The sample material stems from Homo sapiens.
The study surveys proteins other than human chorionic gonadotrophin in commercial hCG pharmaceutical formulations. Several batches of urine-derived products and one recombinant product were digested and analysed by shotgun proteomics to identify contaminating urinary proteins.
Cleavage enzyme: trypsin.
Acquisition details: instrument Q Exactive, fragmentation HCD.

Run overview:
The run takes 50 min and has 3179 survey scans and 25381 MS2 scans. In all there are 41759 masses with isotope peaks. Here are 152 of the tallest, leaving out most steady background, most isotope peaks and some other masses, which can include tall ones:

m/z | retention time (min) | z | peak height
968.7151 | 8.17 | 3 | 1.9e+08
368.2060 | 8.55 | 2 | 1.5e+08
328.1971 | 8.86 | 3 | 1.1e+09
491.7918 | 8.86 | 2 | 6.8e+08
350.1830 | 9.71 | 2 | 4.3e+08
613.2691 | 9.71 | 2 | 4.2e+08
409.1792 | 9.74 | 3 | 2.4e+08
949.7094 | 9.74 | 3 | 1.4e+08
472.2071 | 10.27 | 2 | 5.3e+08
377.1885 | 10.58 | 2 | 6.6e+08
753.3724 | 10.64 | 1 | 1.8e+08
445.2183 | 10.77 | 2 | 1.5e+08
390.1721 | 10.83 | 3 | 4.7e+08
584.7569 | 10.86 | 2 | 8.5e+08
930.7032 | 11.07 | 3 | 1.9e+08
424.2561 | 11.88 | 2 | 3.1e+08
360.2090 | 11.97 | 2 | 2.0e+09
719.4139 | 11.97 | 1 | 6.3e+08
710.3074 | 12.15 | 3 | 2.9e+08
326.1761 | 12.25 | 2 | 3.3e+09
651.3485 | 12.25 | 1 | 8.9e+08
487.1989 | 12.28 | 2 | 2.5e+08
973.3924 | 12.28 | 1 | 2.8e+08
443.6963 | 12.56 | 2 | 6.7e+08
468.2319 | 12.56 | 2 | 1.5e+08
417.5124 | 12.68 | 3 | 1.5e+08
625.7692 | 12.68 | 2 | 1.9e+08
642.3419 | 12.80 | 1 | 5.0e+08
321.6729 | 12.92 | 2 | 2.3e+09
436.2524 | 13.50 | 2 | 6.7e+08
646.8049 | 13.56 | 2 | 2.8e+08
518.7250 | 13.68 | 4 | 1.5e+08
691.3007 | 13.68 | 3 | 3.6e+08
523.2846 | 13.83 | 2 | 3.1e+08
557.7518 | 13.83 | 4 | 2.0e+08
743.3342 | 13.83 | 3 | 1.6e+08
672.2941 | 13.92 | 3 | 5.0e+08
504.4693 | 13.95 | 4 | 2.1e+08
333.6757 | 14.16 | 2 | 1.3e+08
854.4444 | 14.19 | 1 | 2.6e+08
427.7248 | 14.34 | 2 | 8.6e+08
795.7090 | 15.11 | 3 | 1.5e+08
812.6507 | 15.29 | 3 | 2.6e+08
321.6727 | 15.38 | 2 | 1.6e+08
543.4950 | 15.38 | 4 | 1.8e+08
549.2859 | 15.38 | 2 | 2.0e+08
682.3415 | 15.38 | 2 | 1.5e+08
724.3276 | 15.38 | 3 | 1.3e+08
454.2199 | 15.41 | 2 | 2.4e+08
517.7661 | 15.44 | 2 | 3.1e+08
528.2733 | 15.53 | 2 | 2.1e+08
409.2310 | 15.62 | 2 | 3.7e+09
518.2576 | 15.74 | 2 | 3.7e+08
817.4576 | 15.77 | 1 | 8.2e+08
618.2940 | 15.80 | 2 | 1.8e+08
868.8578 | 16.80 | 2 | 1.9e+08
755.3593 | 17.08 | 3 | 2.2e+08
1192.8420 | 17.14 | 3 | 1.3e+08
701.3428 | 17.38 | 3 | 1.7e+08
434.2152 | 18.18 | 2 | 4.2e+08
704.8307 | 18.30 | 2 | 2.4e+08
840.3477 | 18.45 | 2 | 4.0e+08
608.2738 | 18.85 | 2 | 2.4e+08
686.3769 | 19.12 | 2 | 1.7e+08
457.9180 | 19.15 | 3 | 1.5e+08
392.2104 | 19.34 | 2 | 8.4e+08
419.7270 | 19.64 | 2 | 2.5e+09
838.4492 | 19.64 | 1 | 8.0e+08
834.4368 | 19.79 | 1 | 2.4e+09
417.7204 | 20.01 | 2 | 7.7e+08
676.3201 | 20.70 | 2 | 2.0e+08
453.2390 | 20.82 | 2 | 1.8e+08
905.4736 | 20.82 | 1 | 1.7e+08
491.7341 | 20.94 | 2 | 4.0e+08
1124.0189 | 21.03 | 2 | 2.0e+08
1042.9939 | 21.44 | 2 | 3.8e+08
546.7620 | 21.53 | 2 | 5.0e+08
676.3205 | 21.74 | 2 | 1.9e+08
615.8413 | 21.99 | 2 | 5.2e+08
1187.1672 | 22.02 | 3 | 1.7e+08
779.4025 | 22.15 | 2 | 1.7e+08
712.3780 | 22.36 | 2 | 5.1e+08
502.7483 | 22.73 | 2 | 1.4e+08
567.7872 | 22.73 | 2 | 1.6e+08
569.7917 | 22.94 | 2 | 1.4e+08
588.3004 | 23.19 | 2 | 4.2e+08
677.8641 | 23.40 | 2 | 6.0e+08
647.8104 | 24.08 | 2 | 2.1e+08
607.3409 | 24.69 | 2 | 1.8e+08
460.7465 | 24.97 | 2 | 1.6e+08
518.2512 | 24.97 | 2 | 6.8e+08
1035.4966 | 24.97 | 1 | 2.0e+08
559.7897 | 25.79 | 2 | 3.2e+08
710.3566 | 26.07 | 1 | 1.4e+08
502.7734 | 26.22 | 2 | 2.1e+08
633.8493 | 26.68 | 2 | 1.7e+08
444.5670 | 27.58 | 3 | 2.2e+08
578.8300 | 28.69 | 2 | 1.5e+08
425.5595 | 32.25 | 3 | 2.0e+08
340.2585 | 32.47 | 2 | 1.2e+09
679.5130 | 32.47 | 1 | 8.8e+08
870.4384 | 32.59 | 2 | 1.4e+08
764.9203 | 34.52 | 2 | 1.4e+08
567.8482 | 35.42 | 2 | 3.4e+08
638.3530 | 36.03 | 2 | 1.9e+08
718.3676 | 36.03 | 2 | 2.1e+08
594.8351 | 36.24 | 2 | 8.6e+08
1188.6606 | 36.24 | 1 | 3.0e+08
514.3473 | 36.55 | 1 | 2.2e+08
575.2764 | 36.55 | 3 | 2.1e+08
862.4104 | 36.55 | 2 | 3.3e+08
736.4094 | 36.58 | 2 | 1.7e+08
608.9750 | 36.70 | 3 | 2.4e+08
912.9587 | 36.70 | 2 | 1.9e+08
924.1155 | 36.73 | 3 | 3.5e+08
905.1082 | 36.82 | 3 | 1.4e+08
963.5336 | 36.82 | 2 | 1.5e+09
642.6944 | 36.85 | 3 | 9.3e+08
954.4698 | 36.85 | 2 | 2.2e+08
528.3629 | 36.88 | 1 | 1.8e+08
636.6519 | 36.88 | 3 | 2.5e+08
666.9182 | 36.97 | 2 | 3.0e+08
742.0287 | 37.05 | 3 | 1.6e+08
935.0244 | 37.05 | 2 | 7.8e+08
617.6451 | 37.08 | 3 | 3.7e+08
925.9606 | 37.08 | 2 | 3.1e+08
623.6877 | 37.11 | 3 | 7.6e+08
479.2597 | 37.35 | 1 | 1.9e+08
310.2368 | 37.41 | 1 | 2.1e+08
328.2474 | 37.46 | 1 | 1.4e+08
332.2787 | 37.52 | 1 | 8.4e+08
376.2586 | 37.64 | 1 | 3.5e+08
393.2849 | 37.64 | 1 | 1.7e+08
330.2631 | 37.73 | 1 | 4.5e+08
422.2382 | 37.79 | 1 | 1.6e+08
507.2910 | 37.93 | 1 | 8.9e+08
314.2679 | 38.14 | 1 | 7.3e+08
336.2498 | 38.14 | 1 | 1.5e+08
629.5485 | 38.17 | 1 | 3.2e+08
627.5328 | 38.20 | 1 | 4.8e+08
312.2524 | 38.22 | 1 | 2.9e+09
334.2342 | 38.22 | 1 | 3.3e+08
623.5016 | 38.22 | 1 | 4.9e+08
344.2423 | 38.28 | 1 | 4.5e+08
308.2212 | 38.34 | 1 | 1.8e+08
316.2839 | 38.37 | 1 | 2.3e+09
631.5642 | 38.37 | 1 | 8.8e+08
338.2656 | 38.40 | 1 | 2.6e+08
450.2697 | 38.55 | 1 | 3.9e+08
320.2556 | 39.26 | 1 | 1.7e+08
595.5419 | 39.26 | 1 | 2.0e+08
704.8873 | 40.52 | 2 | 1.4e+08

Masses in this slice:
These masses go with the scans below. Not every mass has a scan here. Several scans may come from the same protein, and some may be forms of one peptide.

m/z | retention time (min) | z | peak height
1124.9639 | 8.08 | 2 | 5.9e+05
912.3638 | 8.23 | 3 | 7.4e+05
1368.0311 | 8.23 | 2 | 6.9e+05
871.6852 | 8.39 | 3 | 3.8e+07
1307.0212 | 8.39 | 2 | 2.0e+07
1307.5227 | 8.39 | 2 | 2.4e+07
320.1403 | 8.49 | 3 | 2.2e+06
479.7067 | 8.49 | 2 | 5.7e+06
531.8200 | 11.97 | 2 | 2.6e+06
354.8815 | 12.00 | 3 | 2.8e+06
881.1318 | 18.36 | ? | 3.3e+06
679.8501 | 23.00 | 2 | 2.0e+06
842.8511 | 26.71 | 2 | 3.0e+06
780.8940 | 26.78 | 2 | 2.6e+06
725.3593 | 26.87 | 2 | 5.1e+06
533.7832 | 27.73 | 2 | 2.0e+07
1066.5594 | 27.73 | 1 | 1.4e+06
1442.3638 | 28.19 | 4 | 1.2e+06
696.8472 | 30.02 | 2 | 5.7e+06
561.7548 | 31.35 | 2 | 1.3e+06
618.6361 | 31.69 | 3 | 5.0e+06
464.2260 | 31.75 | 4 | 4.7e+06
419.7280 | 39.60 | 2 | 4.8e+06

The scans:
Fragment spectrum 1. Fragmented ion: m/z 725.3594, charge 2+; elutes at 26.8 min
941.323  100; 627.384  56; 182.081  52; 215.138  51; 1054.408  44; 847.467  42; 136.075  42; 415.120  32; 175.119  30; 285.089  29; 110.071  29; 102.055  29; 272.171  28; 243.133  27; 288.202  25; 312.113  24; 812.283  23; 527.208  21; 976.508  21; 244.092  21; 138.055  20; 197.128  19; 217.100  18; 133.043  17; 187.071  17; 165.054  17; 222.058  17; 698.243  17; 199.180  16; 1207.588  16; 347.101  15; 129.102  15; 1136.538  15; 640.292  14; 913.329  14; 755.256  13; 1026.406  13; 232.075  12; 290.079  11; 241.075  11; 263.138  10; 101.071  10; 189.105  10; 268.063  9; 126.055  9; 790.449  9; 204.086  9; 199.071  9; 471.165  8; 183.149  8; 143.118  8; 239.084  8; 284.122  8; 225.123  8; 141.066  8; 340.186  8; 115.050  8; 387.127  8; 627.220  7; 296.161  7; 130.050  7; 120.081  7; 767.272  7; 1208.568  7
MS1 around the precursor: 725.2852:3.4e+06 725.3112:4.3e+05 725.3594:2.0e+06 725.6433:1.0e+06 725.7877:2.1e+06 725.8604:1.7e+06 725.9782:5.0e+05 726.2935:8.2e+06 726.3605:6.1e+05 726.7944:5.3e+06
First choice: ELAC(cam)EGYPIELR
Confidence in the match: 99%
Protein: Adhesion G protein-coupled receptor L1 (ADGRL1, O94910)
Ions assigned:
941.323  100 n/a; 627.384  56 y5; 182.081  52 n/a; 215.138  51 a2; 1054.408  44 n/a; 847.467  42 y7; 136.075  42 immonium Y; 415.120  32 n/a; 175.119  30 y1; 285.089  29 n/a; 110.071  29 n/a; 102.055  29 a1; 272.171  28 n/a; 243.133  27 b2; 288.202  25 y2; 312.113  24 n/a; 812.283  23 n/a; 527.208  21 n/a; 976.508  21 y8; 244.092  21 n/a; 138.055  20 n/a; 197.128  19 n/a; 217.100  18 n/a; 133.043  17 immonium C(cam); 187.071  17 n/a; 165.054  17 n/a; 222.058  17 n/a; 698.243  17 n/a; 199.180  16 n/a; 1207.588  16 y10; 347.101  15 int C(cam)EG; 129.102  15 n/a; 1136.538  15 y9; 640.292  14 n/a; 913.329  14 n/a; 755.256  13 n/a; 1026.406  13 n/a; 232.075  12 n/a; 290.079  11 n/a; 241.075  11 n/a; 263.138  10 n/a; 101.071  10 n/a; 189.105  10 n/a; 268.063  9 n/a; 126.055  9 n/a; 790.449  9 y6; 204.086  9 n/a; 199.071  9 n/a; 471.165  8 n/a; 183.149  8 n/a; 143.118  8 n/a; 239.084  8 n/a; 284.122  8 n/a; 225.123  8 b2-H2O; 141.066  8 n/a; 340.186  8 int PIE; 115.050  8 n/a; 387.127  8 n/a; 627.220  7 n/a; 296.161  7 b3-H2O; 130.050  7 n/a; 120.081  7 n/a; 767.272  7 n/a; 1208.568  7 n/a

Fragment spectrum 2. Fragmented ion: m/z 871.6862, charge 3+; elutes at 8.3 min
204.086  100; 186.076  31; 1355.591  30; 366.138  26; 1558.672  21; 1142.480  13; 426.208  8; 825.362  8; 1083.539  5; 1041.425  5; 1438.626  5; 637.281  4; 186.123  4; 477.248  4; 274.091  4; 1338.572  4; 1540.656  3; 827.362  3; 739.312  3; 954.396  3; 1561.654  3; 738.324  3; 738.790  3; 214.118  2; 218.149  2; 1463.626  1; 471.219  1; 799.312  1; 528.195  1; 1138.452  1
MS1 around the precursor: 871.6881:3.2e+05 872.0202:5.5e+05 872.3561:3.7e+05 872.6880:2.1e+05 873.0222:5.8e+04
First choice: N(HexNAc3Hex4)VTSESTC(cam)C(cam)VAK
Confidence in the match: 90%
Protein: Glycoprotein hormones alpha chain (CGA, P01215)
Ions assigned:
204.086  100 oxonium HexNAc; 186.076  31 oxonium HexNAc-H2O; 1355.591  30 Y0; 366.138  26 oxonium HexHexNAc; 1558.672  21 Y1; 1142.480  13 y10; 426.208  8 n/a; 825.362  8 y7; 1083.539  5 n/a; 1041.425  5 y9; 1438.626  5 n/a; 637.281  4 y5; 186.123  4 a2; 477.248  4 y4; 274.091  4 n/a; 1338.572  4 n/a; 1540.656  3 n/a; 827.362  3 n/a; 739.312  3 n/a; 954.396  3 y8; 1561.654  3 n/a; 738.324  3 y6; 738.790  3 n/a; 214.118  2 b2; 218.149  2 y2; 1463.626  1 n/a; 471.219  1 n/a; 799.312  1 n/a; 528.195  1 oxonium Hex2HexNAc; 1138.452  1 b10

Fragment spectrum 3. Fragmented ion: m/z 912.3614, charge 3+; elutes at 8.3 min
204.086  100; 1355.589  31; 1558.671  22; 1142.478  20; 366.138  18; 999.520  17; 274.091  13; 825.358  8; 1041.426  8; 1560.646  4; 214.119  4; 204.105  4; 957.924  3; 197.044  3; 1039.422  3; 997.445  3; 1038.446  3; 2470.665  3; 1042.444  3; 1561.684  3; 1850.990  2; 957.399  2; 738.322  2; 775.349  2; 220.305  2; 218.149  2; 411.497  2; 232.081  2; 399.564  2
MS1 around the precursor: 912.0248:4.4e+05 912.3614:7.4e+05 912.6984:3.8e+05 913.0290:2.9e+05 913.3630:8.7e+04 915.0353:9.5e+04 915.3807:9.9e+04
First choice: N(HexNAc2Hex6)VTSESTC(cam)C(cam)VAK with an M+1 precursor
Confidence in the match: 90%
Protein: Glycoprotein hormones alpha chain (CGA, P01215)
Ions assigned:
204.086  100 oxonium HexNAc; 1355.589  31 Y0; 1558.671  22 Y1; 1142.478  20 y10; 366.138  18 oxonium HexHexNAc; 999.520  17 n/a; 274.091  13 n/a; 825.358  8 y7; 1041.426  8 y9; 1560.646  4 n/a; 214.119  4 b2; 204.105  4 n/a; 957.924  3 n/a; 197.044  3 n/a; 1039.422  3 n/a; 997.445  3 n/a; 1038.446  3 n/a; 2470.665  3 n/a; 1042.444  3 n/a; 1561.684  3 n/a; 1850.990  2 n/a; 957.399  2 n/a; 738.322  2 y6; 775.349  2 n/a; 220.305  2 n/a; 218.149  2 y2; 411.497  2 n/a; 232.081  2 n/a; 399.564  2 n/a

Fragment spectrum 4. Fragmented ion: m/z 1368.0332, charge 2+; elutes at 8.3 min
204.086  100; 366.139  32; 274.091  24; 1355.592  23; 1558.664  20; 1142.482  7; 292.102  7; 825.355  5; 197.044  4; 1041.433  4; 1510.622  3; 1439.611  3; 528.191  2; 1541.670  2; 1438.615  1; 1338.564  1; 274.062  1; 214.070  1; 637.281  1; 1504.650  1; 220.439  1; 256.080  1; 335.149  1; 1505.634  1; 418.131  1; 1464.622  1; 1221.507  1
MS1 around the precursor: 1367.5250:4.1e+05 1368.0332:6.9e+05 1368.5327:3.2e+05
First choice: NVTSESTC(cam)C(cam)VAK with an N-glycan of about 1378 Da, composition not settled, taking the precursor as the M+1 isotope peak
Confidence in the match: 90%
Protein: Glycoprotein hormones alpha chain (CGA, P01215)
Ions assigned:
204.086  100 oxonium HexNAc; 366.139  32 oxonium HexHexNAc; 274.091  24 n/a; 1355.592  23 Y0; 1558.664  20 Y1; 1142.482  7 y10; 292.102  7 n/a; 825.355  5 y7; 197.044  4 n/a; 1041.433  4 y9; 1510.622  3 n/a; 1439.611  3 n/a; 528.191  2 oxonium Hex2HexNAc; 1541.670  2 n/a; 1438.615  1 n/a; 1338.564  1 n/a; 274.062  1 n/a; 214.070  1 n/a; 637.281  1 y5; 1504.650  1 n/a; 220.439  1 n/a; 256.080  1 n/a; 335.149  1 n/a; 1505.634  1 n/a; 418.131  1 n/a; 1464.622  1 n/a; 1221.507  1 n/a

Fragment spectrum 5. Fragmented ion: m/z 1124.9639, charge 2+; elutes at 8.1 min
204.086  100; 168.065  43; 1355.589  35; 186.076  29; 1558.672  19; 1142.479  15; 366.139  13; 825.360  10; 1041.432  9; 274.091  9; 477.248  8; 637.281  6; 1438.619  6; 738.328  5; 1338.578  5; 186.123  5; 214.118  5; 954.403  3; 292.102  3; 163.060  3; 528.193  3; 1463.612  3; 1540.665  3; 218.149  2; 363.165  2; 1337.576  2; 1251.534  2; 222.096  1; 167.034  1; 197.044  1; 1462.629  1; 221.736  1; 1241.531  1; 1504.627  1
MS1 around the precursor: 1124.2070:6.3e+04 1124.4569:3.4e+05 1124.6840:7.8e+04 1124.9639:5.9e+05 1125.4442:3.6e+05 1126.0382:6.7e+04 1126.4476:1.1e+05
First choice: NVTSESTC(cam)C(cam)VAK with an N-glycan of about 892 Da, composition not settled, taking the precursor as the M+1 isotope peak
Confidence in the match: 90%
Protein: Glycoprotein hormones alpha chain (CGA, P01215)
Ions assigned:
204.086  100 oxonium HexNAc; 168.065  43 oxonium HexNAc-2H2O; 1355.589  35 Y0; 186.076  29 oxonium HexNAc-H2O; 1558.672  19 Y1; 1142.479  15 y10; 366.139  13 oxonium HexHexNAc; 825.360  10 y7; 1041.432  9 y9; 274.091  9 n/a; 477.248  8 y4; 637.281  6 y5; 1438.619  6 n/a; 738.328  5 y6; 1338.578  5 n/a; 186.123  5 a2; 214.118  5 b2; 954.403  3 y8; 292.102  3 n/a; 163.060  3 n/a; 528.193  3 oxonium Hex2HexNAc; 1463.612  3 n/a; 1540.665  3 n/a; 218.149  2 y2; 363.165  2 n/a; 1337.576  2 n/a; 1251.534  2 n/a; 222.096  1 n/a; 167.034  1 n/a; 197.044  1 n/a; 1462.629  1 n/a; 221.736  1 n/a; 1241.531  1 n/a; 1504.627  1 n/a

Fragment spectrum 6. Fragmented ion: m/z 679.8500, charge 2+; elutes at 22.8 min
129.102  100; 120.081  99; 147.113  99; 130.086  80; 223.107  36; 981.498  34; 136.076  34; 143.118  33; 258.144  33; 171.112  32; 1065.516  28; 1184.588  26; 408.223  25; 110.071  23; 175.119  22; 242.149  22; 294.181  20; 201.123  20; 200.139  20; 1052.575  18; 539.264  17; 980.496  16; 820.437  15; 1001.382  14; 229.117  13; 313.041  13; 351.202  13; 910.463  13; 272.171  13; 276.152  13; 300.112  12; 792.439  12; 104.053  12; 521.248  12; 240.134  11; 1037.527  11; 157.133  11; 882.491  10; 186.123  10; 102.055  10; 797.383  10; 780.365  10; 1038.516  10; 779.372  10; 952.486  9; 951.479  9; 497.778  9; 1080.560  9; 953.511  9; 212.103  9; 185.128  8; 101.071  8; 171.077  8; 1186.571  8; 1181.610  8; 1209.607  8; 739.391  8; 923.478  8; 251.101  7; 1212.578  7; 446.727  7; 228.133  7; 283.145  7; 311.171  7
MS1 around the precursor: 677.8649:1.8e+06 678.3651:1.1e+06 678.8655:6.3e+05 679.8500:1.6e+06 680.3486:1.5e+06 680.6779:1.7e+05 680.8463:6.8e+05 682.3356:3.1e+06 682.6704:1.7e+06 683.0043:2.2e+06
First choice: SYNRVTVMGGFK
Confidence in the match: 99%
Protein: Glycoprotein hormones alpha chain (CGA, P01215)
Ions assigned:
129.102  100 y1-H2O; 120.081  99 immonium F; 147.113  99 y1; 130.086  80 y1-NH3; 223.107  36 a2; 981.498  34 n/a; 136.076  34 immonium Y; 143.118  33 n/a; 258.144  33 n/a; 171.112  32 n/a; 1065.516  28 b10; 1184.588  26 a11; 408.223  25 y4; 110.071  23 n/a; 175.119  22 n/a; 242.149  22 n/a; 294.181  20 y2; 201.123  20 int VT; 200.139  20 n/a; 1052.575  18 n/a; 539.264  17 y5; 980.496  16 n/a; 820.437  15 b7; 1001.382  14 n/a; 229.117  13 n/a; 313.041  13 n/a; 351.202  13 y3; 910.463  13 n/a; 272.171  13 n/a; 276.152  13 n/a; 300.112  12 n/a; 792.439  12 a7; 104.053  12 immonium M; 521.248  12 b4; 240.134  11 n/a; 1037.527  11 n/a; 157.133  11 n/a; 882.491  10 n/a; 186.123  10 n/a; 102.055  10 n/a; 797.383  10 n/a; 780.365  10 n/a; 1038.516  10 n/a; 779.372  10 n/a; 952.486  9 b8 13C; 951.479  9 b8; 497.778  9 y9++; 1080.560  9 n/a; 953.511  9 n/a; 212.103  9 n/a; 185.128  8 n/a; 101.071  8 n/a; 171.077  8 n/a; 1186.571  8 n/a; 1181.610  8 n/a; 1209.607  8 n/a; 739.391  8 y7; 923.478  8 a8; 251.101  7 b2; 1212.578  7 b11; 446.727  7 n/a; 228.133  7 n/a; 283.145  7 n/a; 311.171  7 n/a

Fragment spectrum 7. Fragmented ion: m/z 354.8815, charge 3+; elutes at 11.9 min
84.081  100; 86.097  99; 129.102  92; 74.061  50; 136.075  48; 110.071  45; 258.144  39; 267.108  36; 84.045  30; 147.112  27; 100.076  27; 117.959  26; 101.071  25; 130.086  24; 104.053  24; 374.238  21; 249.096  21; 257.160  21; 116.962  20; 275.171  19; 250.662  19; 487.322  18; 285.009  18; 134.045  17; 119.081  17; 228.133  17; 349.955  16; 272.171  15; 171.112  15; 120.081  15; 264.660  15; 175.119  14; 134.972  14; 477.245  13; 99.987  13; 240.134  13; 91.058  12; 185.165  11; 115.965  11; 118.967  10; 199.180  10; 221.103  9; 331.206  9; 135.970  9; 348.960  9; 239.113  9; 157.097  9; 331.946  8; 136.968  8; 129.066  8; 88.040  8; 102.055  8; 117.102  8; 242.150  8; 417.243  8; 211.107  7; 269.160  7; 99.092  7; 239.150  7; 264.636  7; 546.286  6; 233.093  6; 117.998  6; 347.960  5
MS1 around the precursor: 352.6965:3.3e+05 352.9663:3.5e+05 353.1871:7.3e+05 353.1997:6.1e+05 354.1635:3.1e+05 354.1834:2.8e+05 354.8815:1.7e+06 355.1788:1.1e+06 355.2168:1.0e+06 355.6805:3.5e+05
First choice: SKKTMLVQK
Confidence in the match: 95%
Protein: Glycoprotein hormones alpha chain (CGA, P01215)
Ions assigned:
84.081  100 immonium K-NH3; 86.097  99 immonium L/I; 129.102  92 y1-H2O; 74.061  50 y1++; 136.075  48 n/a; 110.071  45 n/a; 258.144  39 y2-NH3; 267.108  36 n/a; 84.045  30 immonium Q-NH3; 147.112  27 y1; 100.076  27 n/a; 117.959  26 n/a; 101.071  25 immonium Q; 130.086  24 y1-NH3; 104.053  24 immonium M; 374.238  21 y3; 249.096  21 n/a; 257.160  21 y2-H2O; 116.962  20 n/a; 275.171  19 y2; 250.662  19 n/a; 487.322  18 y4; 285.009  18 n/a; 134.045  17 n/a; 119.081  17 n/a; 228.133  17 n/a; 349.955  16 n/a; 272.171  15 n/a; 171.112  15 n/a; 120.081  15 n/a; 264.660  15 n/a; 175.119  14 n/a; 134.972  14 n/a; 477.245  13 n/a; 99.987  13 n/a; 240.134  13 n/a; 91.058  12 n/a; 185.165  11 n/a; 115.965  11 n/a; 118.967  10 n/a; 199.180  10 n/a; 221.103  9 n/a; 331.206  9 n/a; 135.970  9 n/a; 348.960  9 n/a; 239.113  9 n/a; 157.097  9 n/a; 331.946  8 n/a; 136.968  8 n/a; 129.066  8 n/a; 88.040  8 n/a; 102.055  8 n/a; 117.102  8 n/a; 242.150  8 n/a; 417.243  8 n/a; 211.107  7 n/a; 269.160  7 n/a; 99.092  7 n/a; 239.150  7 n/a; 264.636  7 n/a; 546.286  6 n/a; 233.093  6 n/a; 117.998  6 n/a; 347.960  5 n/a

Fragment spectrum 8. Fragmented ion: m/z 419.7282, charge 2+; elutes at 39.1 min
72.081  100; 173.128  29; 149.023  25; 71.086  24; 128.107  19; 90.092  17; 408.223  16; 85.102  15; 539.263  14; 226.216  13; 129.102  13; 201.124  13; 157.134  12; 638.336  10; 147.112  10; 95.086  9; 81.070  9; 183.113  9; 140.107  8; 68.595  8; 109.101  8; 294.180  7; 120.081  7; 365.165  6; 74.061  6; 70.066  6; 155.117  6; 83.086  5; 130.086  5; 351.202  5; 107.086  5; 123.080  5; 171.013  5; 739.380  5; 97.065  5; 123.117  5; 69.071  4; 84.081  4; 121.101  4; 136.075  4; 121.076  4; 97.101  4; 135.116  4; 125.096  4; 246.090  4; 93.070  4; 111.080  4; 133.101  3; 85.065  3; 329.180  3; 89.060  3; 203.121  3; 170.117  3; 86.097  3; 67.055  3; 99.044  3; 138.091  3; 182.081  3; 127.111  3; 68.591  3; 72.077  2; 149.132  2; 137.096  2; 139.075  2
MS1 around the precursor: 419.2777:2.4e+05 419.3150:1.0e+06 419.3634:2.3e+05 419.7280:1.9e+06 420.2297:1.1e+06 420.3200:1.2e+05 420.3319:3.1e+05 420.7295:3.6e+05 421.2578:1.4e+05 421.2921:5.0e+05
Relative to scan 6, the neutral mass is about 520.24 Da lighter. Shared peaks include that scan's y1, y2, y3, y4, y5 and y7.
First choice: VTVMGGFK
Confidence in the match: 99%
Protein: Glycoprotein hormones alpha chain (CGA, P01215)
Ions assigned:
72.081  100 immonium V; 173.128  29 a2; 149.023  25 n/a; 71.086  24 n/a; 128.107  19 n/a; 90.092  17 n/a; 408.223  16 y4; 85.102  15 n/a; 539.263  14 y5; 226.216  13 n/a; 129.102  13 y1-H2O; 201.124  13 b2; 157.134  12 n/a; 638.336  10 y6; 147.112  10 y1; 95.086  9 n/a; 81.070  9 n/a; 183.113  9 b2-H2O; 140.107  8 n/a; 68.595  8 n/a; 109.101  8 n/a; 294.180  7 y2; 120.081  7 immonium F; 365.165  6 n/a; 74.061  6 immonium T; 70.066  6 n/a; 155.117  6 n/a; 83.086  5 n/a; 130.086  5 y1-NH3; 351.202  5 y3; 107.086  5 n/a; 123.080  5 n/a; 171.013  5 n/a; 739.380  5 y7; 97.065  5 n/a; 123.117  5 n/a; 69.071  4 n/a; 84.081  4 immonium K-NH3; 121.101  4 n/a; 136.075  4 n/a; 121.076  4 n/a; 97.101  4 n/a; 135.116  4 n/a; 125.096  4 n/a; 246.090  4 int MGG; 93.070  4 n/a; 111.080  4 n/a; 133.101  3 n/a; 85.065  3 n/a; 329.180  3 n/a; 89.060  3 n/a; 203.121  3 n/a; 170.117  3 n/a; 86.097  3 n/a; 67.055  3 n/a; 99.044  3 n/a; 138.091  3 n/a; 182.081  3 n/a; 127.111  3 n/a; 68.591  3 n/a; 72.077  2 n/a; 149.132  2 n/a; 137.096  2 n/a; 139.075  2 n/a

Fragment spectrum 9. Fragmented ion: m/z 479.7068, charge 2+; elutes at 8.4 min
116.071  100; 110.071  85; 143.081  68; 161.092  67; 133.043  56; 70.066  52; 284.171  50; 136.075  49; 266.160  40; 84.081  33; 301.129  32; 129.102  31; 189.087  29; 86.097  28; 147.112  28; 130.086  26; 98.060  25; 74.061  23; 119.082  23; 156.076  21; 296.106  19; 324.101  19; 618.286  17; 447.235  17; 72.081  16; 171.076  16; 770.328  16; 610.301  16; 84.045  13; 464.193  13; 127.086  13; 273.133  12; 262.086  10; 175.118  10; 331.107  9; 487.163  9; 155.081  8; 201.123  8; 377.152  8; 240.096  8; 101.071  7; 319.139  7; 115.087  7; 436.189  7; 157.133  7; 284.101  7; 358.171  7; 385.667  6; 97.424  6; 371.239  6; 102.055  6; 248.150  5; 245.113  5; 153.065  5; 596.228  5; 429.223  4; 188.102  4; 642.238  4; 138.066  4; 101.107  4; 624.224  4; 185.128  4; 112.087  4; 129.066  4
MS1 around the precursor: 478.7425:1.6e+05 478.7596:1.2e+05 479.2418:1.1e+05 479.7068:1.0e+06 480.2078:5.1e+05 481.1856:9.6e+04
First choice: STC(cam)YYHK
Confidence in the match: 99%
Protein: Glycoprotein hormones alpha chain (CGA, P01215)
Ions assigned:
116.071  100 n/a; 110.071  85 immonium H; 143.081  68 n/a; 161.092  67 a2; 133.043  56 immonium C(cam); 70.066  52 n/a; 284.171  50 y2; 136.075  49 immonium Y; 266.160  40 y2-H2O; 84.081  33 immonium K-NH3; 301.129  32 n/a; 129.102  31 y1-H2O; 189.087  29 b2; 86.097  28 n/a; 147.112  28 y1; 130.086  26 y1-NH3; 98.060  25 n/a; 74.061  23 immonium T; 119.082  23 n/a; 156.076  21 n/a; 296.106  19 n/a; 324.101  19 n/a; 618.286  17 n/a; 447.235  17 y3; 72.081  16 n/a; 171.076  16 b2-H2O; 770.328  16 y5; 610.301  16 y4; 84.045  13 n/a; 464.193  13 int YYH; 127.086  13 n/a; 273.133  12 n/a; 262.086  10 n/a; 175.118  10 n/a; 331.107  9 b3-H2O; 487.163  9 int C(cam)YY; 155.081  8 n/a; 201.123  8 n/a; 377.152  8 y5-NH3++; 240.096  8 n/a; 101.071  7 n/a; 319.139  7 n/a; 115.087  7 n/a; 436.189  7 y6++; 157.133  7 n/a; 284.101  7 n/a; 358.171  7 n/a; 385.667  6 y5++; 97.424  6 n/a; 371.239  6 n/a; 102.055  6 n/a; 248.150  5 n/a; 245.113  5 n/a; 153.065  5 n/a; 596.228  5 n/a; 429.223  4 y3-H2O; 188.102  4 n/a; 642.238  4 n/a; 138.066  4 n/a; 101.107  4 immonium K; 624.224  4 int C(cam)YYH; 185.128  4 n/a; 112.087  4 n/a; 129.066  4 n/a

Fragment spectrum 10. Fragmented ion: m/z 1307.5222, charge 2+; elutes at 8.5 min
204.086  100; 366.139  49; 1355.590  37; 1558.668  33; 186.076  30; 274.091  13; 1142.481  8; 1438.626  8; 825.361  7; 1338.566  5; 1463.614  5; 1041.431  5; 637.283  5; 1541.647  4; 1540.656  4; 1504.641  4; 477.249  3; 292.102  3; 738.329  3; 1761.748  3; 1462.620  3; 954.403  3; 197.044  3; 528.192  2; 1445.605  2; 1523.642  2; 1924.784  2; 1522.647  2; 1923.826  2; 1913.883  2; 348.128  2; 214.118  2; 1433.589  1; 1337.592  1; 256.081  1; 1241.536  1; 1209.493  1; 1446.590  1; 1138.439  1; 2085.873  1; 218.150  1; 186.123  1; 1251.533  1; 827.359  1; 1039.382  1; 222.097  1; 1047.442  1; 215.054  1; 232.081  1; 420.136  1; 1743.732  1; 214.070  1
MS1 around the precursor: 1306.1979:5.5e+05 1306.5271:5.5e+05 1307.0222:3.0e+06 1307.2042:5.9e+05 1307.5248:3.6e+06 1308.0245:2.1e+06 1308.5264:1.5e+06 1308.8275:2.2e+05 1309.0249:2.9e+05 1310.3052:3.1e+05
First choice: NVTSESTC(cam)C(cam)VAK, glycosylated (about 1257 Da of glycan, composition uncertain), taking the precursor as the M+1 isotope peak
Confidence in the match: 90%
Protein: Glycoprotein hormones alpha chain (CGA, P01215)
Ions assigned:
204.086  100 oxonium HexNAc; 366.139  49 oxonium HexHexNAc; 1355.590  37 Y0; 1558.668  33 Y1; 186.076  30 oxonium HexNAc-H2O; 274.091  13 n/a; 1142.481  8 y10; 1438.626  8 n/a; 825.361  7 y7; 1338.566  5 n/a; 1463.614  5 n/a; 1041.431  5 y9; 637.283  5 y5; 1541.647  4 n/a; 1540.656  4 n/a; 1504.641  4 n/a; 477.249  3 y4; 292.102  3 n/a; 738.329  3 y6; 1761.748  3 Y2; 1462.620  3 n/a; 954.403  3 y8; 197.044  3 n/a; 528.192  2 oxonium Hex2HexNAc; 1445.605  2 n/a; 1523.642  2 n/a; 1924.784  2 n/a; 1522.647  2 n/a; 1923.826  2 Y3; 1913.883  2 n/a; 348.128  2 n/a; 214.118  2 b2; 1433.589  1 n/a; 1337.592  1 n/a; 256.081  1 n/a; 1241.536  1 y11; 1209.493  1 b11; 1446.590  1 n/a; 1138.439  1 b10; 2085.873  1 Y4; 218.150  1 y2; 186.123  1 a2; 1251.533  1 n/a; 827.359  1 n/a; 1039.382  1 b9; 222.097  1 n/a; 1047.442  1 n/a; 215.054  1 n/a; 232.081  1 n/a; 420.136  1 int C(cam)C(cam)V; 1743.732  1 n/a; 214.070  1 n/a

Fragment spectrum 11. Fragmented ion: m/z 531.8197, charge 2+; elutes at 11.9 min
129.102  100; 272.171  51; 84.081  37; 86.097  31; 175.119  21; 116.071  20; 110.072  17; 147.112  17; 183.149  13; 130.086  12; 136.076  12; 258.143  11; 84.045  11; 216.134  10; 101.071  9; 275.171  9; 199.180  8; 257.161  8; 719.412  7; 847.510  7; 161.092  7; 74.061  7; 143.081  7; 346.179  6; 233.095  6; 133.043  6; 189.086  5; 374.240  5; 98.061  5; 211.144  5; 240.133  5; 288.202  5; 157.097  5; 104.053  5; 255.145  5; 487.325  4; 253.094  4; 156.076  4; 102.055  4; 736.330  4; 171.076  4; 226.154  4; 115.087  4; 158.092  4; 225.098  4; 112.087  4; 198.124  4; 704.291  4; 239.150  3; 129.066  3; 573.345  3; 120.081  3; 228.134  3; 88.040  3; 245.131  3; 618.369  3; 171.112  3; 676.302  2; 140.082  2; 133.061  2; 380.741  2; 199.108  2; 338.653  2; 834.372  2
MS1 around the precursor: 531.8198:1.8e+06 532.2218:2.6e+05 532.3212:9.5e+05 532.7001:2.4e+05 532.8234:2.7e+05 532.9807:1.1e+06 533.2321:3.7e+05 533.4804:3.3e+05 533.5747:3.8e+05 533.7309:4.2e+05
The same neutral mass as scan 7, at another charge and at about the same time. Shared peaks include that scan's y1, y2, y3 and y4.
First choice: SKKTMLVQK
Confidence in the match: 99%
Protein: Glycoprotein hormones alpha chain (CGA, P01215)
Ions assigned:
129.102  100 y1-H2O; 272.171  51 n/a; 84.081  37 immonium K-NH3; 86.097  31 immonium L/I; 175.119  21 n/a; 116.071  20 n/a; 110.072  17 n/a; 147.112  17 y1; 183.149  13 n/a; 130.086  12 y1-NH3; 136.076  12 n/a; 258.143  11 y2-NH3; 84.045  11 immonium Q-NH3; 216.134  10 b2; 101.071  9 immonium Q; 275.171  9 y2; 199.180  8 n/a; 257.161  8 y2-H2O; 719.412  7 y6; 847.510  7 y7; 161.092  7 n/a; 74.061  7 immonium T; 143.081  7 n/a; 346.179  6 int TML; 233.095  6 n/a; 133.043  6 n/a; 189.086  5 n/a; 374.240  5 y3; 98.061  5 n/a; 211.144  5 n/a; 240.133  5 n/a; 288.202  5 n/a; 157.097  5 n/a; 104.053  5 immonium M; 255.145  5 n/a; 487.325  4 y4; 253.094  4 n/a; 156.076  4 n/a; 102.055  4 n/a; 736.330  4 n/a; 171.076  4 n/a; 226.154  4 n/a; 115.087  4 n/a; 158.092  4 n/a; 225.098  4 n/a; 112.087  4 n/a; 198.124  4 b2-H2O; 704.291  4 n/a; 239.150  3 n/a; 129.066  3 n/a; 573.345  3 n/a; 120.081  3 n/a; 228.134  3 n/a; 88.040  3 n/a; 245.131  3 n/a; 618.369  3 y5; 171.112  3 n/a; 676.302  2 n/a; 140.082  2 n/a; 133.061  2 n/a; 380.741  2 n/a; 199.108  2 b2-NH3; 338.653  2 n/a; 834.372  2 n/a

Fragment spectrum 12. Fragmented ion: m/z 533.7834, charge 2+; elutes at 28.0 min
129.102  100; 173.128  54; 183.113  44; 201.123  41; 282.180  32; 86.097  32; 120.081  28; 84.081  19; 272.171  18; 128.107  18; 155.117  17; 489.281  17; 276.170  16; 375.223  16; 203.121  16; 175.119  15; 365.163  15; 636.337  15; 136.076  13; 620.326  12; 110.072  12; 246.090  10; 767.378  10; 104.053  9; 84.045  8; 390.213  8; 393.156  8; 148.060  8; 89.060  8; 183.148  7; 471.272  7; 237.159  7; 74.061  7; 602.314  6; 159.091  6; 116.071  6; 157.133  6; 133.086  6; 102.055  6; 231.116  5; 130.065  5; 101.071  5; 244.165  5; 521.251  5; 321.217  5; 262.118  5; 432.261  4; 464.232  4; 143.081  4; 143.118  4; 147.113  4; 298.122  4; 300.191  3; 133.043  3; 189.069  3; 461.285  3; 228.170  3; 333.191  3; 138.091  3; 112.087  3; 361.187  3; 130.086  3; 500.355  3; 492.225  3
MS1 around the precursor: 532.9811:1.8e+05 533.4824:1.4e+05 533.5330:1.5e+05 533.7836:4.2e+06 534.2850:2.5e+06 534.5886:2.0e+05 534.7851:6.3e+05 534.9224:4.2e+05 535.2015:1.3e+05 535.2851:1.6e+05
Relative to scan 8, this peptide measures about 228.11 Da heavier. The peaks in common include scan 8's b2. Moved by the same mass: scan 8's y1 to 375.223 (y3 here), y4 to 636.337 (y6 here), y5 to 767.378 (y7 here).
First choice: VTVMGGFKVE
Confidence in the match: 98%
Protein: Glycoprotein hormones alpha chain (CGA, P01215)
Ions assigned:
129.102  100 n/a; 173.128  54 a2; 183.113  44 b2-H2O; 201.123  41 b2; 282.180  32 b3-H2O; 86.097  32 n/a; 120.081  28 immonium F; 84.081  19 immonium K-NH3; 272.171  18 n/a; 128.107  18 n/a; 155.117  17 n/a; 489.281  17 n/a; 276.170  16 n/a; 375.223  16 y3; 203.121  16 n/a; 175.119  15 n/a; 365.163  15 n/a; 636.337  15 y6; 136.076  13 n/a; 620.326  12 n/a; 110.072  12 n/a; 246.090  10 int MGG; 767.378  10 y7; 104.053  9 immonium M; 84.045  8 immonium E-H2O; 390.213  8 int GGFK; 393.156  8 int MGGF; 148.060  8 y1; 89.060  8 n/a; 183.148  7 n/a; 471.272  7 n/a; 237.159  7 n/a; 74.061  7 immonium T; 602.314  6 n/a; 159.091  6 n/a; 116.071  6 n/a; 157.133  6 n/a; 133.086  6 n/a; 102.055  6 immonium E; 231.116  5 n/a; 130.065  5 n/a; 101.071  5 n/a; 244.165  5 n/a; 521.251  5 n/a; 321.217  5 n/a; 262.118  5 int GGF; 432.261  4 int GFKV; 464.232  4 n/a; 143.081  4 n/a; 143.118  4 n/a; 147.113  4 n/a; 298.122  4 n/a; 300.191  3 b3; 133.043  3 n/a; 189.069  3 n/a; 461.285  3 n/a; 228.170  3 n/a; 333.191  3 int GFK; 138.091  3 n/a; 112.087  3 n/a; 361.187  3 n/a; 130.086  3 n/a; 500.355  3 n/a; 492.225  3 n/a

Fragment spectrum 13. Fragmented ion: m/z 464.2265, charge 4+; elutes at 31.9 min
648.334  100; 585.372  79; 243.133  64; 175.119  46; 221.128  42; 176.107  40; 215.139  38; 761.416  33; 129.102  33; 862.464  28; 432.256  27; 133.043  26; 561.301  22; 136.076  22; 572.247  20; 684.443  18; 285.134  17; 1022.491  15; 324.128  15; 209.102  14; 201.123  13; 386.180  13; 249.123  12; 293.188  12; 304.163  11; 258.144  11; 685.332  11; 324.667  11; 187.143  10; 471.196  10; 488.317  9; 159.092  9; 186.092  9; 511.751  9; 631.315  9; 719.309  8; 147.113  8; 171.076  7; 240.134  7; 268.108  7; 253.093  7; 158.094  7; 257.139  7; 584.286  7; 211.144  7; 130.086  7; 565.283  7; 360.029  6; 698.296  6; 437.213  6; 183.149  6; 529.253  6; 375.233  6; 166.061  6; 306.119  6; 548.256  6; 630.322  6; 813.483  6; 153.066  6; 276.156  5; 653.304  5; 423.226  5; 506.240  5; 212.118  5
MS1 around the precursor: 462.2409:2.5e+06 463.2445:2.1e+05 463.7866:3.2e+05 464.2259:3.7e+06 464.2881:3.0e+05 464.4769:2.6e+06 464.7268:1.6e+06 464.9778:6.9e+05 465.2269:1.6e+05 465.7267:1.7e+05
First choice: FTFHADIC(cam)TLSEKER
Confidence in the match: 99%
Protein: Albumin (ALB, P02768)
Ions assigned:
648.334  100 y5; 585.372  79 n/a; 243.133  64 n/a; 175.119  46 y1; 221.128  42 a2; 176.107  40 n/a; 215.139  38 n/a; 761.416  33 y6; 129.102  33 n/a; 862.464  28 y7; 432.256  27 y3; 133.043  26 immonium C(cam); 561.301  22 y4; 136.076  22 n/a; 572.247  20 n/a; 684.443  18 n/a; 285.134  17 n/a; 1022.491  15 y8; 324.128  15 int HAD; 209.102  14 n/a; 201.123  13 n/a; 386.180  13 int TFH; 249.123  12 b2; 293.188  12 n/a; 304.163  11 y2; 258.144  11 n/a; 685.332  11 n/a; 324.667  11 y5++; 187.143  10 n/a; 471.196  10 int FHAD; 488.317  9 n/a; 159.092  9 n/a; 186.092  9 n/a; 511.751  9 y8++; 631.315  9 y5-NH3; 719.309  8 b6; 147.113  8 n/a; 171.076  7 n/a; 240.134  7 n/a; 268.108  7 n/a; 253.093  7 n/a; 158.094  7 y1-NH3; 257.139  7 n/a; 584.286  7 n/a; 211.144  7 n/a; 130.086  7 n/a; 565.283  7 n/a; 360.029  6 n/a; 698.296  6 n/a; 437.213  6 int HADI; 183.149  6 n/a; 529.253  6 n/a; 375.233  6 n/a; 166.061  6 n/a; 306.119  6 n/a; 548.256  6 n/a; 630.322  6 y5-H2O; 813.483  6 n/a; 153.066  6 n/a; 276.156  5 n/a; 653.304  5 n/a; 423.226  5 y7-NH3++; 506.240  5 n/a; 212.118  5 n/a

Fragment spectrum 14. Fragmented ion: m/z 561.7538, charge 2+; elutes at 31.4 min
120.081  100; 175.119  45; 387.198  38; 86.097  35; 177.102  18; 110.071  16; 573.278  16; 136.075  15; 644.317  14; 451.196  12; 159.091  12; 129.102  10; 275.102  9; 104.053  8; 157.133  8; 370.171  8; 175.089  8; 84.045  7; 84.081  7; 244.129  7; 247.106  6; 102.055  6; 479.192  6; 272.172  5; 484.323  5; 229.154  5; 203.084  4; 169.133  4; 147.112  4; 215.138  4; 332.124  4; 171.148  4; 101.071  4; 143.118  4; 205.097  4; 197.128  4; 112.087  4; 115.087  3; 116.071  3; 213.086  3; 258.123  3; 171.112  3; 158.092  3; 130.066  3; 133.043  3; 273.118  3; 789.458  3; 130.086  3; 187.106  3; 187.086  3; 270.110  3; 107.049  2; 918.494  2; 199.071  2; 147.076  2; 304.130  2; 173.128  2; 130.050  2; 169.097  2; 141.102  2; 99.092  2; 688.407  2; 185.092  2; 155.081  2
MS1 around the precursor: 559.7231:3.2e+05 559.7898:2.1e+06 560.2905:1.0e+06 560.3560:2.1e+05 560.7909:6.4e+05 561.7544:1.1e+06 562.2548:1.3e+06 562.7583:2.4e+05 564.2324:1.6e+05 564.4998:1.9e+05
First choice: (pyro)-QYGFAWPDR
Confidence in the match: 99%
Protein: Frizzled-8 (FZD8, Q9H461)
Ions assigned:
120.081  100 immonium F; 175.119  45 y1; 387.198  38 y3; 86.097  35 n/a; 177.102  18 int GF-CO; 110.071  16 n/a; 573.278  16 y4; 136.075  15 immonium Y; 644.317  14 y5; 451.196  12 a4; 159.091  12 immonium W; 129.102  10 n/a; 275.102  9 b2; 104.053  8 n/a; 157.133  8 n/a; 370.171  8 y3-NH3; 175.089  8 n/a; 84.045  7 a1; 84.081  7 n/a; 244.129  7 n/a; 247.106  6 a2; 102.055  6 n/a; 479.192  6 b4; 272.172  5 n/a; 484.323  5 n/a; 229.154  5 n/a; 203.084  4 n/a; 169.133  4 n/a; 147.112  4 n/a; 215.138  4 n/a; 332.124  4 b3; 171.148  4 n/a; 101.071  4 immonium Q; 143.118  4 n/a; 205.097  4 int GF; 197.128  4 n/a; 112.087  4 immonium R-NH3; 115.087  3 n/a; 116.071  3 n/a; 213.086  3 int PD; 258.123  3 int AW; 171.112  3 n/a; 158.092  3 y1-NH3; 130.066  3 n/a; 133.043  3 n/a; 273.118  3 y2-NH3; 789.458  3 n/a; 130.086  3 n/a; 187.106  3 n/a; 187.086  3 n/a; 270.110  3 n/a; 107.049  2 n/a; 918.494  2 n/a; 199.071  2 n/a; 147.076  2 n/a; 304.130  2 a3; 173.128  2 n/a; 130.050  2 n/a; 169.097  2 n/a; 141.102  2 n/a; 99.092  2 n/a; 688.407  2 n/a; 185.092  2 int PD-CO; 155.081  2 n/a

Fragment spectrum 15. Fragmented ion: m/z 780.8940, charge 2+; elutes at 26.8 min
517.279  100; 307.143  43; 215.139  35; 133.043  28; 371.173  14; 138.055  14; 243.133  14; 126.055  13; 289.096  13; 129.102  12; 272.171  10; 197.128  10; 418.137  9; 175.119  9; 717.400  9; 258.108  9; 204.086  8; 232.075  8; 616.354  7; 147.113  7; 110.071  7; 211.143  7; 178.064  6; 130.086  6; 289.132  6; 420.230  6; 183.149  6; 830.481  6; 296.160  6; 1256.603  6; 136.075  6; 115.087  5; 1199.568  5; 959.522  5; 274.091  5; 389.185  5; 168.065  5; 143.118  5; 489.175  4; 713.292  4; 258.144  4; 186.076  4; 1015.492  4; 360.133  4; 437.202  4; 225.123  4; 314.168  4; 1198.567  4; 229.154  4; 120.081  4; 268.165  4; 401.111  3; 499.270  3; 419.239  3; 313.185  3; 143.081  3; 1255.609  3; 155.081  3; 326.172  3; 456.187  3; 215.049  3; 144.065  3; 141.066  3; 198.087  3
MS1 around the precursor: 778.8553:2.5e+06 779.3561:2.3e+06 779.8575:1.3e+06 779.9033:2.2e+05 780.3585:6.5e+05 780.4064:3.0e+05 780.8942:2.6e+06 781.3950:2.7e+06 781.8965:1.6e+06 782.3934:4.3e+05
First choice: ELAC(cam)QEITVPLC(cam)K
Confidence in the match: 99%
Protein: Frizzled-8 (FZD8, Q9H461)
Ions assigned:
517.279  100 y4; 307.143  43 y2; 215.139  35 a2; 133.043  28 immonium C(cam); 371.173  14 int PLC(cam); 138.055  14 n/a; 243.133  14 b2; 126.055  13 n/a; 289.096  13 int C(cam)Q; 129.102  12 y1-H2O; 272.171  10 n/a; 197.128  10 int VP; 418.137  9 int C(cam)QE; 175.119  9 n/a; 717.400  9 y6; 258.108  9 int QE; 204.086  8 n/a; 232.075  8 int AC(cam); 616.354  7 y5; 147.113  7 y1; 110.071  7 n/a; 211.143  7 int PL; 178.064  6 n/a; 130.086  6 y1-NH3; 289.132  6 y2-H2O; 420.230  6 y3; 183.149  6 int PL-CO; 830.481  6 y7; 296.160  6 b3-H2O; 1256.603  6 n/a; 136.075  6 n/a; 115.087  5 n/a; 1199.568  5 n/a; 959.522  5 y8; 274.091  5 n/a; 389.185  5 n/a; 168.065  5 n/a; 143.118  5 n/a; 489.175  4 int AC(cam)QE; 713.292  4 b6-H2O; 258.144  4 n/a; 186.076  4 n/a; 1015.492  4 n/a; 360.133  4 int AC(cam)Q; 437.202  4 n/a; 225.123  4 b2-H2O; 314.168  4 b3; 1198.567  4 n/a; 229.154  4 n/a; 120.081  4 n/a; 268.165  4 n/a; 401.111  3 n/a; 499.270  3 y4-H2O; 419.239  3 n/a; 313.185  3 n/a; 143.081  3 n/a; 1255.609  3 n/a; 155.081  3 n/a; 326.172  3 n/a; 456.187  3 b4-H2O; 215.049  3 n/a; 144.065  3 n/a; 141.066  3 n/a; 198.087  3 n/a

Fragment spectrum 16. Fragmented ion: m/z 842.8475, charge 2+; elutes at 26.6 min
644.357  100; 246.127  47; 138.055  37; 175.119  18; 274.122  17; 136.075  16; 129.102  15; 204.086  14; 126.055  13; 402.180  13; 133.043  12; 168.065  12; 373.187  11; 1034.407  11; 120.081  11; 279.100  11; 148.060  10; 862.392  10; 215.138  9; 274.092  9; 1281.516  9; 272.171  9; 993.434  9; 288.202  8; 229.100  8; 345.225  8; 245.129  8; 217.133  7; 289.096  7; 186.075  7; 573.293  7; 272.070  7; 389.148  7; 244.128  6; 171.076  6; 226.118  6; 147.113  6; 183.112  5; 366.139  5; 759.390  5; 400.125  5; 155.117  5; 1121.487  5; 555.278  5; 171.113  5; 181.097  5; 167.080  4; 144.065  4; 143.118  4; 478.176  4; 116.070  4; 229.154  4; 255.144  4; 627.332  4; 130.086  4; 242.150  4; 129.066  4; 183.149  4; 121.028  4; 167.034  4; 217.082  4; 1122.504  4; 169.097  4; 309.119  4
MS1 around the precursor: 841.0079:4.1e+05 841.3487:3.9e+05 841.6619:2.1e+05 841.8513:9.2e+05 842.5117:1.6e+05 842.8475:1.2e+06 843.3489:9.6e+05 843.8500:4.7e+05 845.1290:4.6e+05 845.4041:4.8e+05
First choice: TDDKIC(cam)DADPFQME
Confidence in the match: 75%
Alternative assignments: other (confidence 25%)
Protein: Adhesion G protein-coupled receptor L1 (ADGRL1, O94910) (or a close relative), if the peptide is right
Ions assigned:
644.357  100 n/a; 246.127  47 n/a; 138.055  37 n/a; 175.119  18 n/a; 274.122  17 n/a; 136.075  16 n/a; 129.102  15 n/a; 204.086  14 n/a; 126.055  13 n/a; 402.180  13 n/a; 133.043  12 immonium C(cam); 168.065  12 n/a; 373.187  11 n/a; 1034.407  11 b9; 120.081  11 immonium F; 279.100  11 y2; 148.060  10 y1; 862.392  10 n/a; 215.138  9 n/a; 274.092  9 n/a; 1281.516  9 n/a; 272.171  9 n/a; 993.434  9 n/a; 288.202  8 n/a; 229.100  8 n/a; 345.225  8 n/a; 245.129  8 n/a; 217.133  7 n/a; 289.096  7 n/a; 186.075  7 n/a; 573.293  7 b5; 272.070  7 n/a; 389.148  7 y3-H2O; 244.128  6 n/a; 171.076  6 n/a; 226.118  6 n/a; 147.113  6 n/a; 183.112  5 n/a; 366.139  5 n/a; 759.390  5 n/a; 400.125  5 n/a; 155.117  5 n/a; 1121.487  5 n/a; 555.278  5 b5-H2O; 171.113  5 n/a; 181.097  5 n/a; 167.080  4 n/a; 144.065  4 n/a; 143.118  4 n/a; 478.176  4 n/a; 116.070  4 n/a; 229.154  4 n/a; 255.144  4 n/a; 627.332  4 n/a; 130.086  4 n/a; 242.150  4 n/a; 129.066  4 n/a; 183.149  4 n/a; 121.028  4 n/a; 167.034  4 n/a; 217.082  4 b2; 1122.504  4 n/a; 169.097  4 n/a; 309.119  4 n/a

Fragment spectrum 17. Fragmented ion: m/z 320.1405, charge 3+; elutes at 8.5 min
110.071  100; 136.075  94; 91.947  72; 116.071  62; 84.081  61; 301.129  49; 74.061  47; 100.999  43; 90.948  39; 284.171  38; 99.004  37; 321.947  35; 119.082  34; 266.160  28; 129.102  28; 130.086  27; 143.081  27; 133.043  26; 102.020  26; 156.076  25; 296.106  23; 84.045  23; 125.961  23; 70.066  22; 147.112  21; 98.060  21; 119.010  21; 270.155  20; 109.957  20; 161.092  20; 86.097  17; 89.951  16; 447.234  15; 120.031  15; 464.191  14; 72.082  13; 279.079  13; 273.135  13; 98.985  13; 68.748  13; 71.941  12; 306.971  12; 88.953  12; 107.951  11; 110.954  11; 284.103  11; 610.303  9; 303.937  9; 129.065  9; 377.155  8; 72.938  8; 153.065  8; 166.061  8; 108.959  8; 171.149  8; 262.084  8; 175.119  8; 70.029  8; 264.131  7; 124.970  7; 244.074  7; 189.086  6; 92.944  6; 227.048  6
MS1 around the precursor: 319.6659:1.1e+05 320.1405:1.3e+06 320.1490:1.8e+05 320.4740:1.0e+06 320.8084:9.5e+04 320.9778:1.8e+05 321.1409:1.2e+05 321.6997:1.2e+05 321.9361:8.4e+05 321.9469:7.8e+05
Same neutral mass as scan 9, at another charge and at about the same time. Recurring here: scan 9's b2, y1, y2, y3 and y4.
First choice: STC(cam)YYHK
Confidence in the match: 80%
Alternative assignments: other (confidence 20%)
Protein: Glycoprotein hormones alpha chain (CGA, P01215), if the peptide is right
Ions assigned:
110.071  100 immonium H; 136.075  94 immonium Y; 91.947  72 n/a; 116.071  62 n/a; 84.081  61 immonium K-NH3; 301.129  49 n/a; 74.061  47 y1++; 100.999  43 n/a; 90.948  39 n/a; 284.171  38 y2; 99.004  37 n/a; 321.947  35 n/a; 119.082  34 n/a; 266.160  28 y2-H2O; 129.102  28 y1-H2O; 130.086  27 y1-NH3; 143.081  27 n/a; 133.043  26 immonium C(cam); 102.020  26 n/a; 156.076  25 n/a; 296.106  23 n/a; 84.045  23 n/a; 125.961  23 n/a; 70.066  22 n/a; 147.112  21 y1; 98.060  21 n/a; 119.010  21 n/a; 270.155  20 n/a; 109.957  20 n/a; 161.092  20 a2; 86.097  17 n/a; 89.951  16 n/a; 447.234  15 y3; 120.031  15 n/a; 464.191  14 int YYH; 72.082  13 n/a; 279.079  13 n/a; 273.135  13 n/a; 98.985  13 n/a; 68.748  13 n/a; 71.941  12 n/a; 306.971  12 n/a; 88.953  12 n/a; 107.951  11 n/a; 110.954  11 n/a; 284.103  11 n/a; 610.303  9 y4; 303.937  9 n/a; 129.065  9 n/a; 377.155  8 y5-NH3++; 72.938  8 n/a; 153.065  8 n/a; 166.061  8 n/a; 108.959  8 n/a; 171.149  8 n/a; 262.084  8 n/a; 175.119  8 n/a; 70.029  8 n/a; 264.131  7 n/a; 124.970  7 n/a; 244.074  7 n/a; 189.086  6 b2; 92.944  6 n/a; 227.048  6 n/a

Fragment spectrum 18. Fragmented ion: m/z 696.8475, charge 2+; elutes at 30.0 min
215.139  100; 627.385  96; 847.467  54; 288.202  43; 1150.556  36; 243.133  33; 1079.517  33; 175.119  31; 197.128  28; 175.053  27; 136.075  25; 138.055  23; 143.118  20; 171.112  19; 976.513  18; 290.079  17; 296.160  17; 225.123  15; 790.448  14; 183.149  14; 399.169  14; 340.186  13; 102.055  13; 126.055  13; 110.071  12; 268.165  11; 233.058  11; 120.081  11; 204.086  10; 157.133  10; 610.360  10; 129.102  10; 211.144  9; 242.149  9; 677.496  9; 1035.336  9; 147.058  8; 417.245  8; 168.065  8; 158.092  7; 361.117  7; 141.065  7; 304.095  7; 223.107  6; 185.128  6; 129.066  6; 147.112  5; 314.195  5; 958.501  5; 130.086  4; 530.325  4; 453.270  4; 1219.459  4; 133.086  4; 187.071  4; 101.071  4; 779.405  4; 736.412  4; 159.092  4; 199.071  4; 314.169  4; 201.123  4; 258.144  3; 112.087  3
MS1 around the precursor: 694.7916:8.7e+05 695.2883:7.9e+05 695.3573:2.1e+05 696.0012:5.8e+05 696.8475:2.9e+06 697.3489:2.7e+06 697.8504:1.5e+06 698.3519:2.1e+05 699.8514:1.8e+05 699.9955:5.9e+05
Relative to scan 1, the neutral mass is about 57.02 Da lighter. The peaks in common include that scan's b2, y1, y2, y5, y6, y7 and y8. Shifted by that mass: scan 1's y9 to 1079.517, y10 to 1150.556.
First choice: ELACEGYPIELR
Confidence in the match: 99%
Protein: Adhesion G protein-coupled receptor L1 (ADGRL1, O94910)
Ions assigned:
215.139  100 a2; 627.385  96 y5; 847.467  54 y7; 288.202  43 y2; 1150.556  36 y10; 243.133  33 b2; 1079.517  33 y9; 175.119  31 y1; 197.128  28 n/a; 175.053  27 int AC; 136.075  25 immonium Y; 138.055  23 n/a; 143.118  20 n/a; 171.112  19 n/a; 976.513  18 y8; 290.079  17 int CEG; 296.160  17 b3-H2O; 225.123  15 b2-H2O; 790.448  14 y6; 183.149  14 int PI-CO; 399.169  14 b4-H2O; 340.186  13 int PIE; 102.055  13 a1; 126.055  13 n/a; 110.071  12 n/a; 268.165  11 n/a; 233.058  11 int CE; 120.081  11 n/a; 204.086  10 n/a; 157.133  10 int LA-CO; 610.360  10 y5-NH3; 129.102  10 n/a; 211.144  9 int PI; 242.149  9 n/a; 677.496  9 n/a; 1035.336  9 n/a; 147.058  8 int AC-CO; 417.245  8 y3; 168.065  8 n/a; 158.092  7 y1-NH3; 361.117  7 int ACEG; 141.065  7 n/a; 304.095  7 int ACE; 223.107  6 n/a; 185.128  6 int LA; 129.066  6 n/a; 147.112  5 n/a; 314.195  5 n/a; 958.501  5 y8-H2O; 130.086  4 n/a; 530.325  4 y4; 453.270  4 int PIEL; 1219.459  4 n/a; 133.086  4 n/a; 187.071  4 int EG; 101.071  4 n/a; 779.405  4 n/a; 736.412  4 n/a; 159.092  4 n/a; 199.071  4 n/a; 314.169  4 b3; 201.123  4 n/a; 258.144  3 n/a; 112.087  3 immonium R-NH3

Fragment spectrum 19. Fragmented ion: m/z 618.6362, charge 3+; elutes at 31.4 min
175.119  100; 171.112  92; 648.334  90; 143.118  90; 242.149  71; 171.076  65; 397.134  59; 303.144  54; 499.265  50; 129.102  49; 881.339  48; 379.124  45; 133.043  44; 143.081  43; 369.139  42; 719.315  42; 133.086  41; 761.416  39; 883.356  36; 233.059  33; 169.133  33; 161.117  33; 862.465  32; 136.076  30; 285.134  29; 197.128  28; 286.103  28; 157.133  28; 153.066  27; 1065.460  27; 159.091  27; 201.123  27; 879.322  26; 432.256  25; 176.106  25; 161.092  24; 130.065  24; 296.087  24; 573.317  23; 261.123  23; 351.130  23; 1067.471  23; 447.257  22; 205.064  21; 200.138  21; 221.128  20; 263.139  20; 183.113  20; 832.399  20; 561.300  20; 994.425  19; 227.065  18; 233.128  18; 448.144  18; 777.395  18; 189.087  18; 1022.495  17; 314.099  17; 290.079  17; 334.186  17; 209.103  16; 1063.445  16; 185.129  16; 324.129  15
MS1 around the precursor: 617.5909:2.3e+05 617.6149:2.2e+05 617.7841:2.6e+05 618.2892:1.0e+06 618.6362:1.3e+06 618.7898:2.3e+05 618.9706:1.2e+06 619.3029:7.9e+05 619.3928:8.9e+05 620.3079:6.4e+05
The same neutral mass as scan 13, in a different charge state. The peaks in common include that scan's b6, y1, y3, y4, y5, y6, y7 and y8.
First choice: FTFHADIC(cam)TLSEKER
Confidence in the match: 99%
Protein: Albumin (ALB, P02768)
Ions assigned:
175.119  100 y1; 171.112  92 n/a; 648.334  90 y5; 143.118  90 n/a; 242.149  71 n/a; 171.076  65 n/a; 397.134  59 n/a; 303.144  54 n/a; 499.265  50 n/a; 129.102  49 n/a; 881.339  48 n/a; 379.124  45 n/a; 133.043  44 immonium C(cam); 143.081  43 n/a; 369.139  42 n/a; 719.315  42 b6; 133.086  41 n/a; 761.416  39 y6; 883.356  36 n/a; 233.059  33 n/a; 169.133  33 n/a; 161.117  33 n/a; 862.465  32 y7; 136.076  30 n/a; 285.134  29 n/a; 197.128  28 n/a; 286.103  28 n/a; 157.133  28 n/a; 153.066  27 n/a; 1065.460  27 n/a; 159.091  27 n/a; 201.123  27 n/a; 879.322  26 n/a; 432.256  25 y3; 176.106  25 n/a; 161.092  24 n/a; 130.065  24 n/a; 296.087  24 n/a; 573.317  23 n/a; 261.123  23 n/a; 351.130  23 n/a; 1067.471  23 n/a; 447.257  22 n/a; 205.064  21 n/a; 200.138  21 n/a; 221.128  20 a2; 263.139  20 n/a; 183.113  20 n/a; 832.399  20 b7; 561.300  20 y4; 994.425  19 n/a; 227.065  18 n/a; 233.128  18 n/a; 448.144  18 n/a; 777.395  18 n/a; 189.087  18 n/a; 1022.495  17 y8; 314.099  17 n/a; 290.079  17 n/a; 334.186  17 n/a; 209.103  16 n/a; 1063.445  16 n/a; 185.129  16 n/a; 324.129  15 n/a

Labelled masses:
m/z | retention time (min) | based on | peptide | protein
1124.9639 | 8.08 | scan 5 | NVTSESTC(cam)C(cam)VAK plus an N-glycan near 892 Da; its composition is open, taking the precursor as the M+1 isotope peak | CGA
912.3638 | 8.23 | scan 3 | N(HexNAc2Hex6)VTSESTC(cam)C(cam)VAK with an M+1 precursor | CGA
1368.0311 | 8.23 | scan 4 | NVTSESTC(cam)C(cam)VAK carrying about 1378 Da of N-glycan of unsettled composition, taking the precursor as the M+1 isotope peak | CGA
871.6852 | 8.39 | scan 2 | N(HexNAc3Hex4)VTSESTC(cam)C(cam)VAK | CGA
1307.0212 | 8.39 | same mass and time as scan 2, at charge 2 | N(HexNAc3Hex4)VTSESTC(cam)C(cam)VAK | CGA
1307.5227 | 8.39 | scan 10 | NVTSESTC(cam)C(cam)VAK, glycosylated (about 1257 Da of glycan, composition uncertain), taking the precursor as the M+1 isotope peak | CGA
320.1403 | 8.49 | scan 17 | STC(cam)YYHK (uncertain) | CGA, if the peptide is right
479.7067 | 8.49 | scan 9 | STC(cam)YYHK | CGA
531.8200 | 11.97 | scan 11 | SKKTMLVQK | CGA
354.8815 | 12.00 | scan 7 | SKKTMLVQK | CGA
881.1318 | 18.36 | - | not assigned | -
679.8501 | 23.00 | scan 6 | SYNRVTVMGGFK | CGA
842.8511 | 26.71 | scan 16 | TDDKIC(cam)DADPFQME (uncertain) | ADGRL1 (or a close relative), if the peptide is right
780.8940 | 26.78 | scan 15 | ELAC(cam)QEITVPLC(cam)K | FZD8
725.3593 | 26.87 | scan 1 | ELAC(cam)EGYPIELR | ADGRL1
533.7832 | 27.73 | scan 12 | VTVMGGFKVE | CGA
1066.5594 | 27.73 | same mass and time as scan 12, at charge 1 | VTVMGGFKVE | CGA
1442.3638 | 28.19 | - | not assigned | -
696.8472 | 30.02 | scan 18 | ELACEGYPIELR | ADGRL1
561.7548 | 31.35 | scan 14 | (pyro)-QYGFAWPDR | FZD8
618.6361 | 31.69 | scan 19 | FTFHADIC(cam)TLSEKER | ALB
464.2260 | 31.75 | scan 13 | FTFHADIC(cam)TLSEKER | ALB
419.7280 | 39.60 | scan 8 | VTVMGGFK | CGA

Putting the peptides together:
- Scans 2, 3, 4, 5, 6, 7, 8, 9, 10, 11 and 12: 6 peptides of Glycoprotein hormones alpha chain (CGA, P01215). These scans cover residues 67-101 and 109-115 of its 116 residues. Scan 17 may belong here too.
- Scans 14 and 15: 2 peptides of Frizzled-8 (FZD8, Q9H461). These scans cover residues 32-44 and 124-132 of its 694 residues.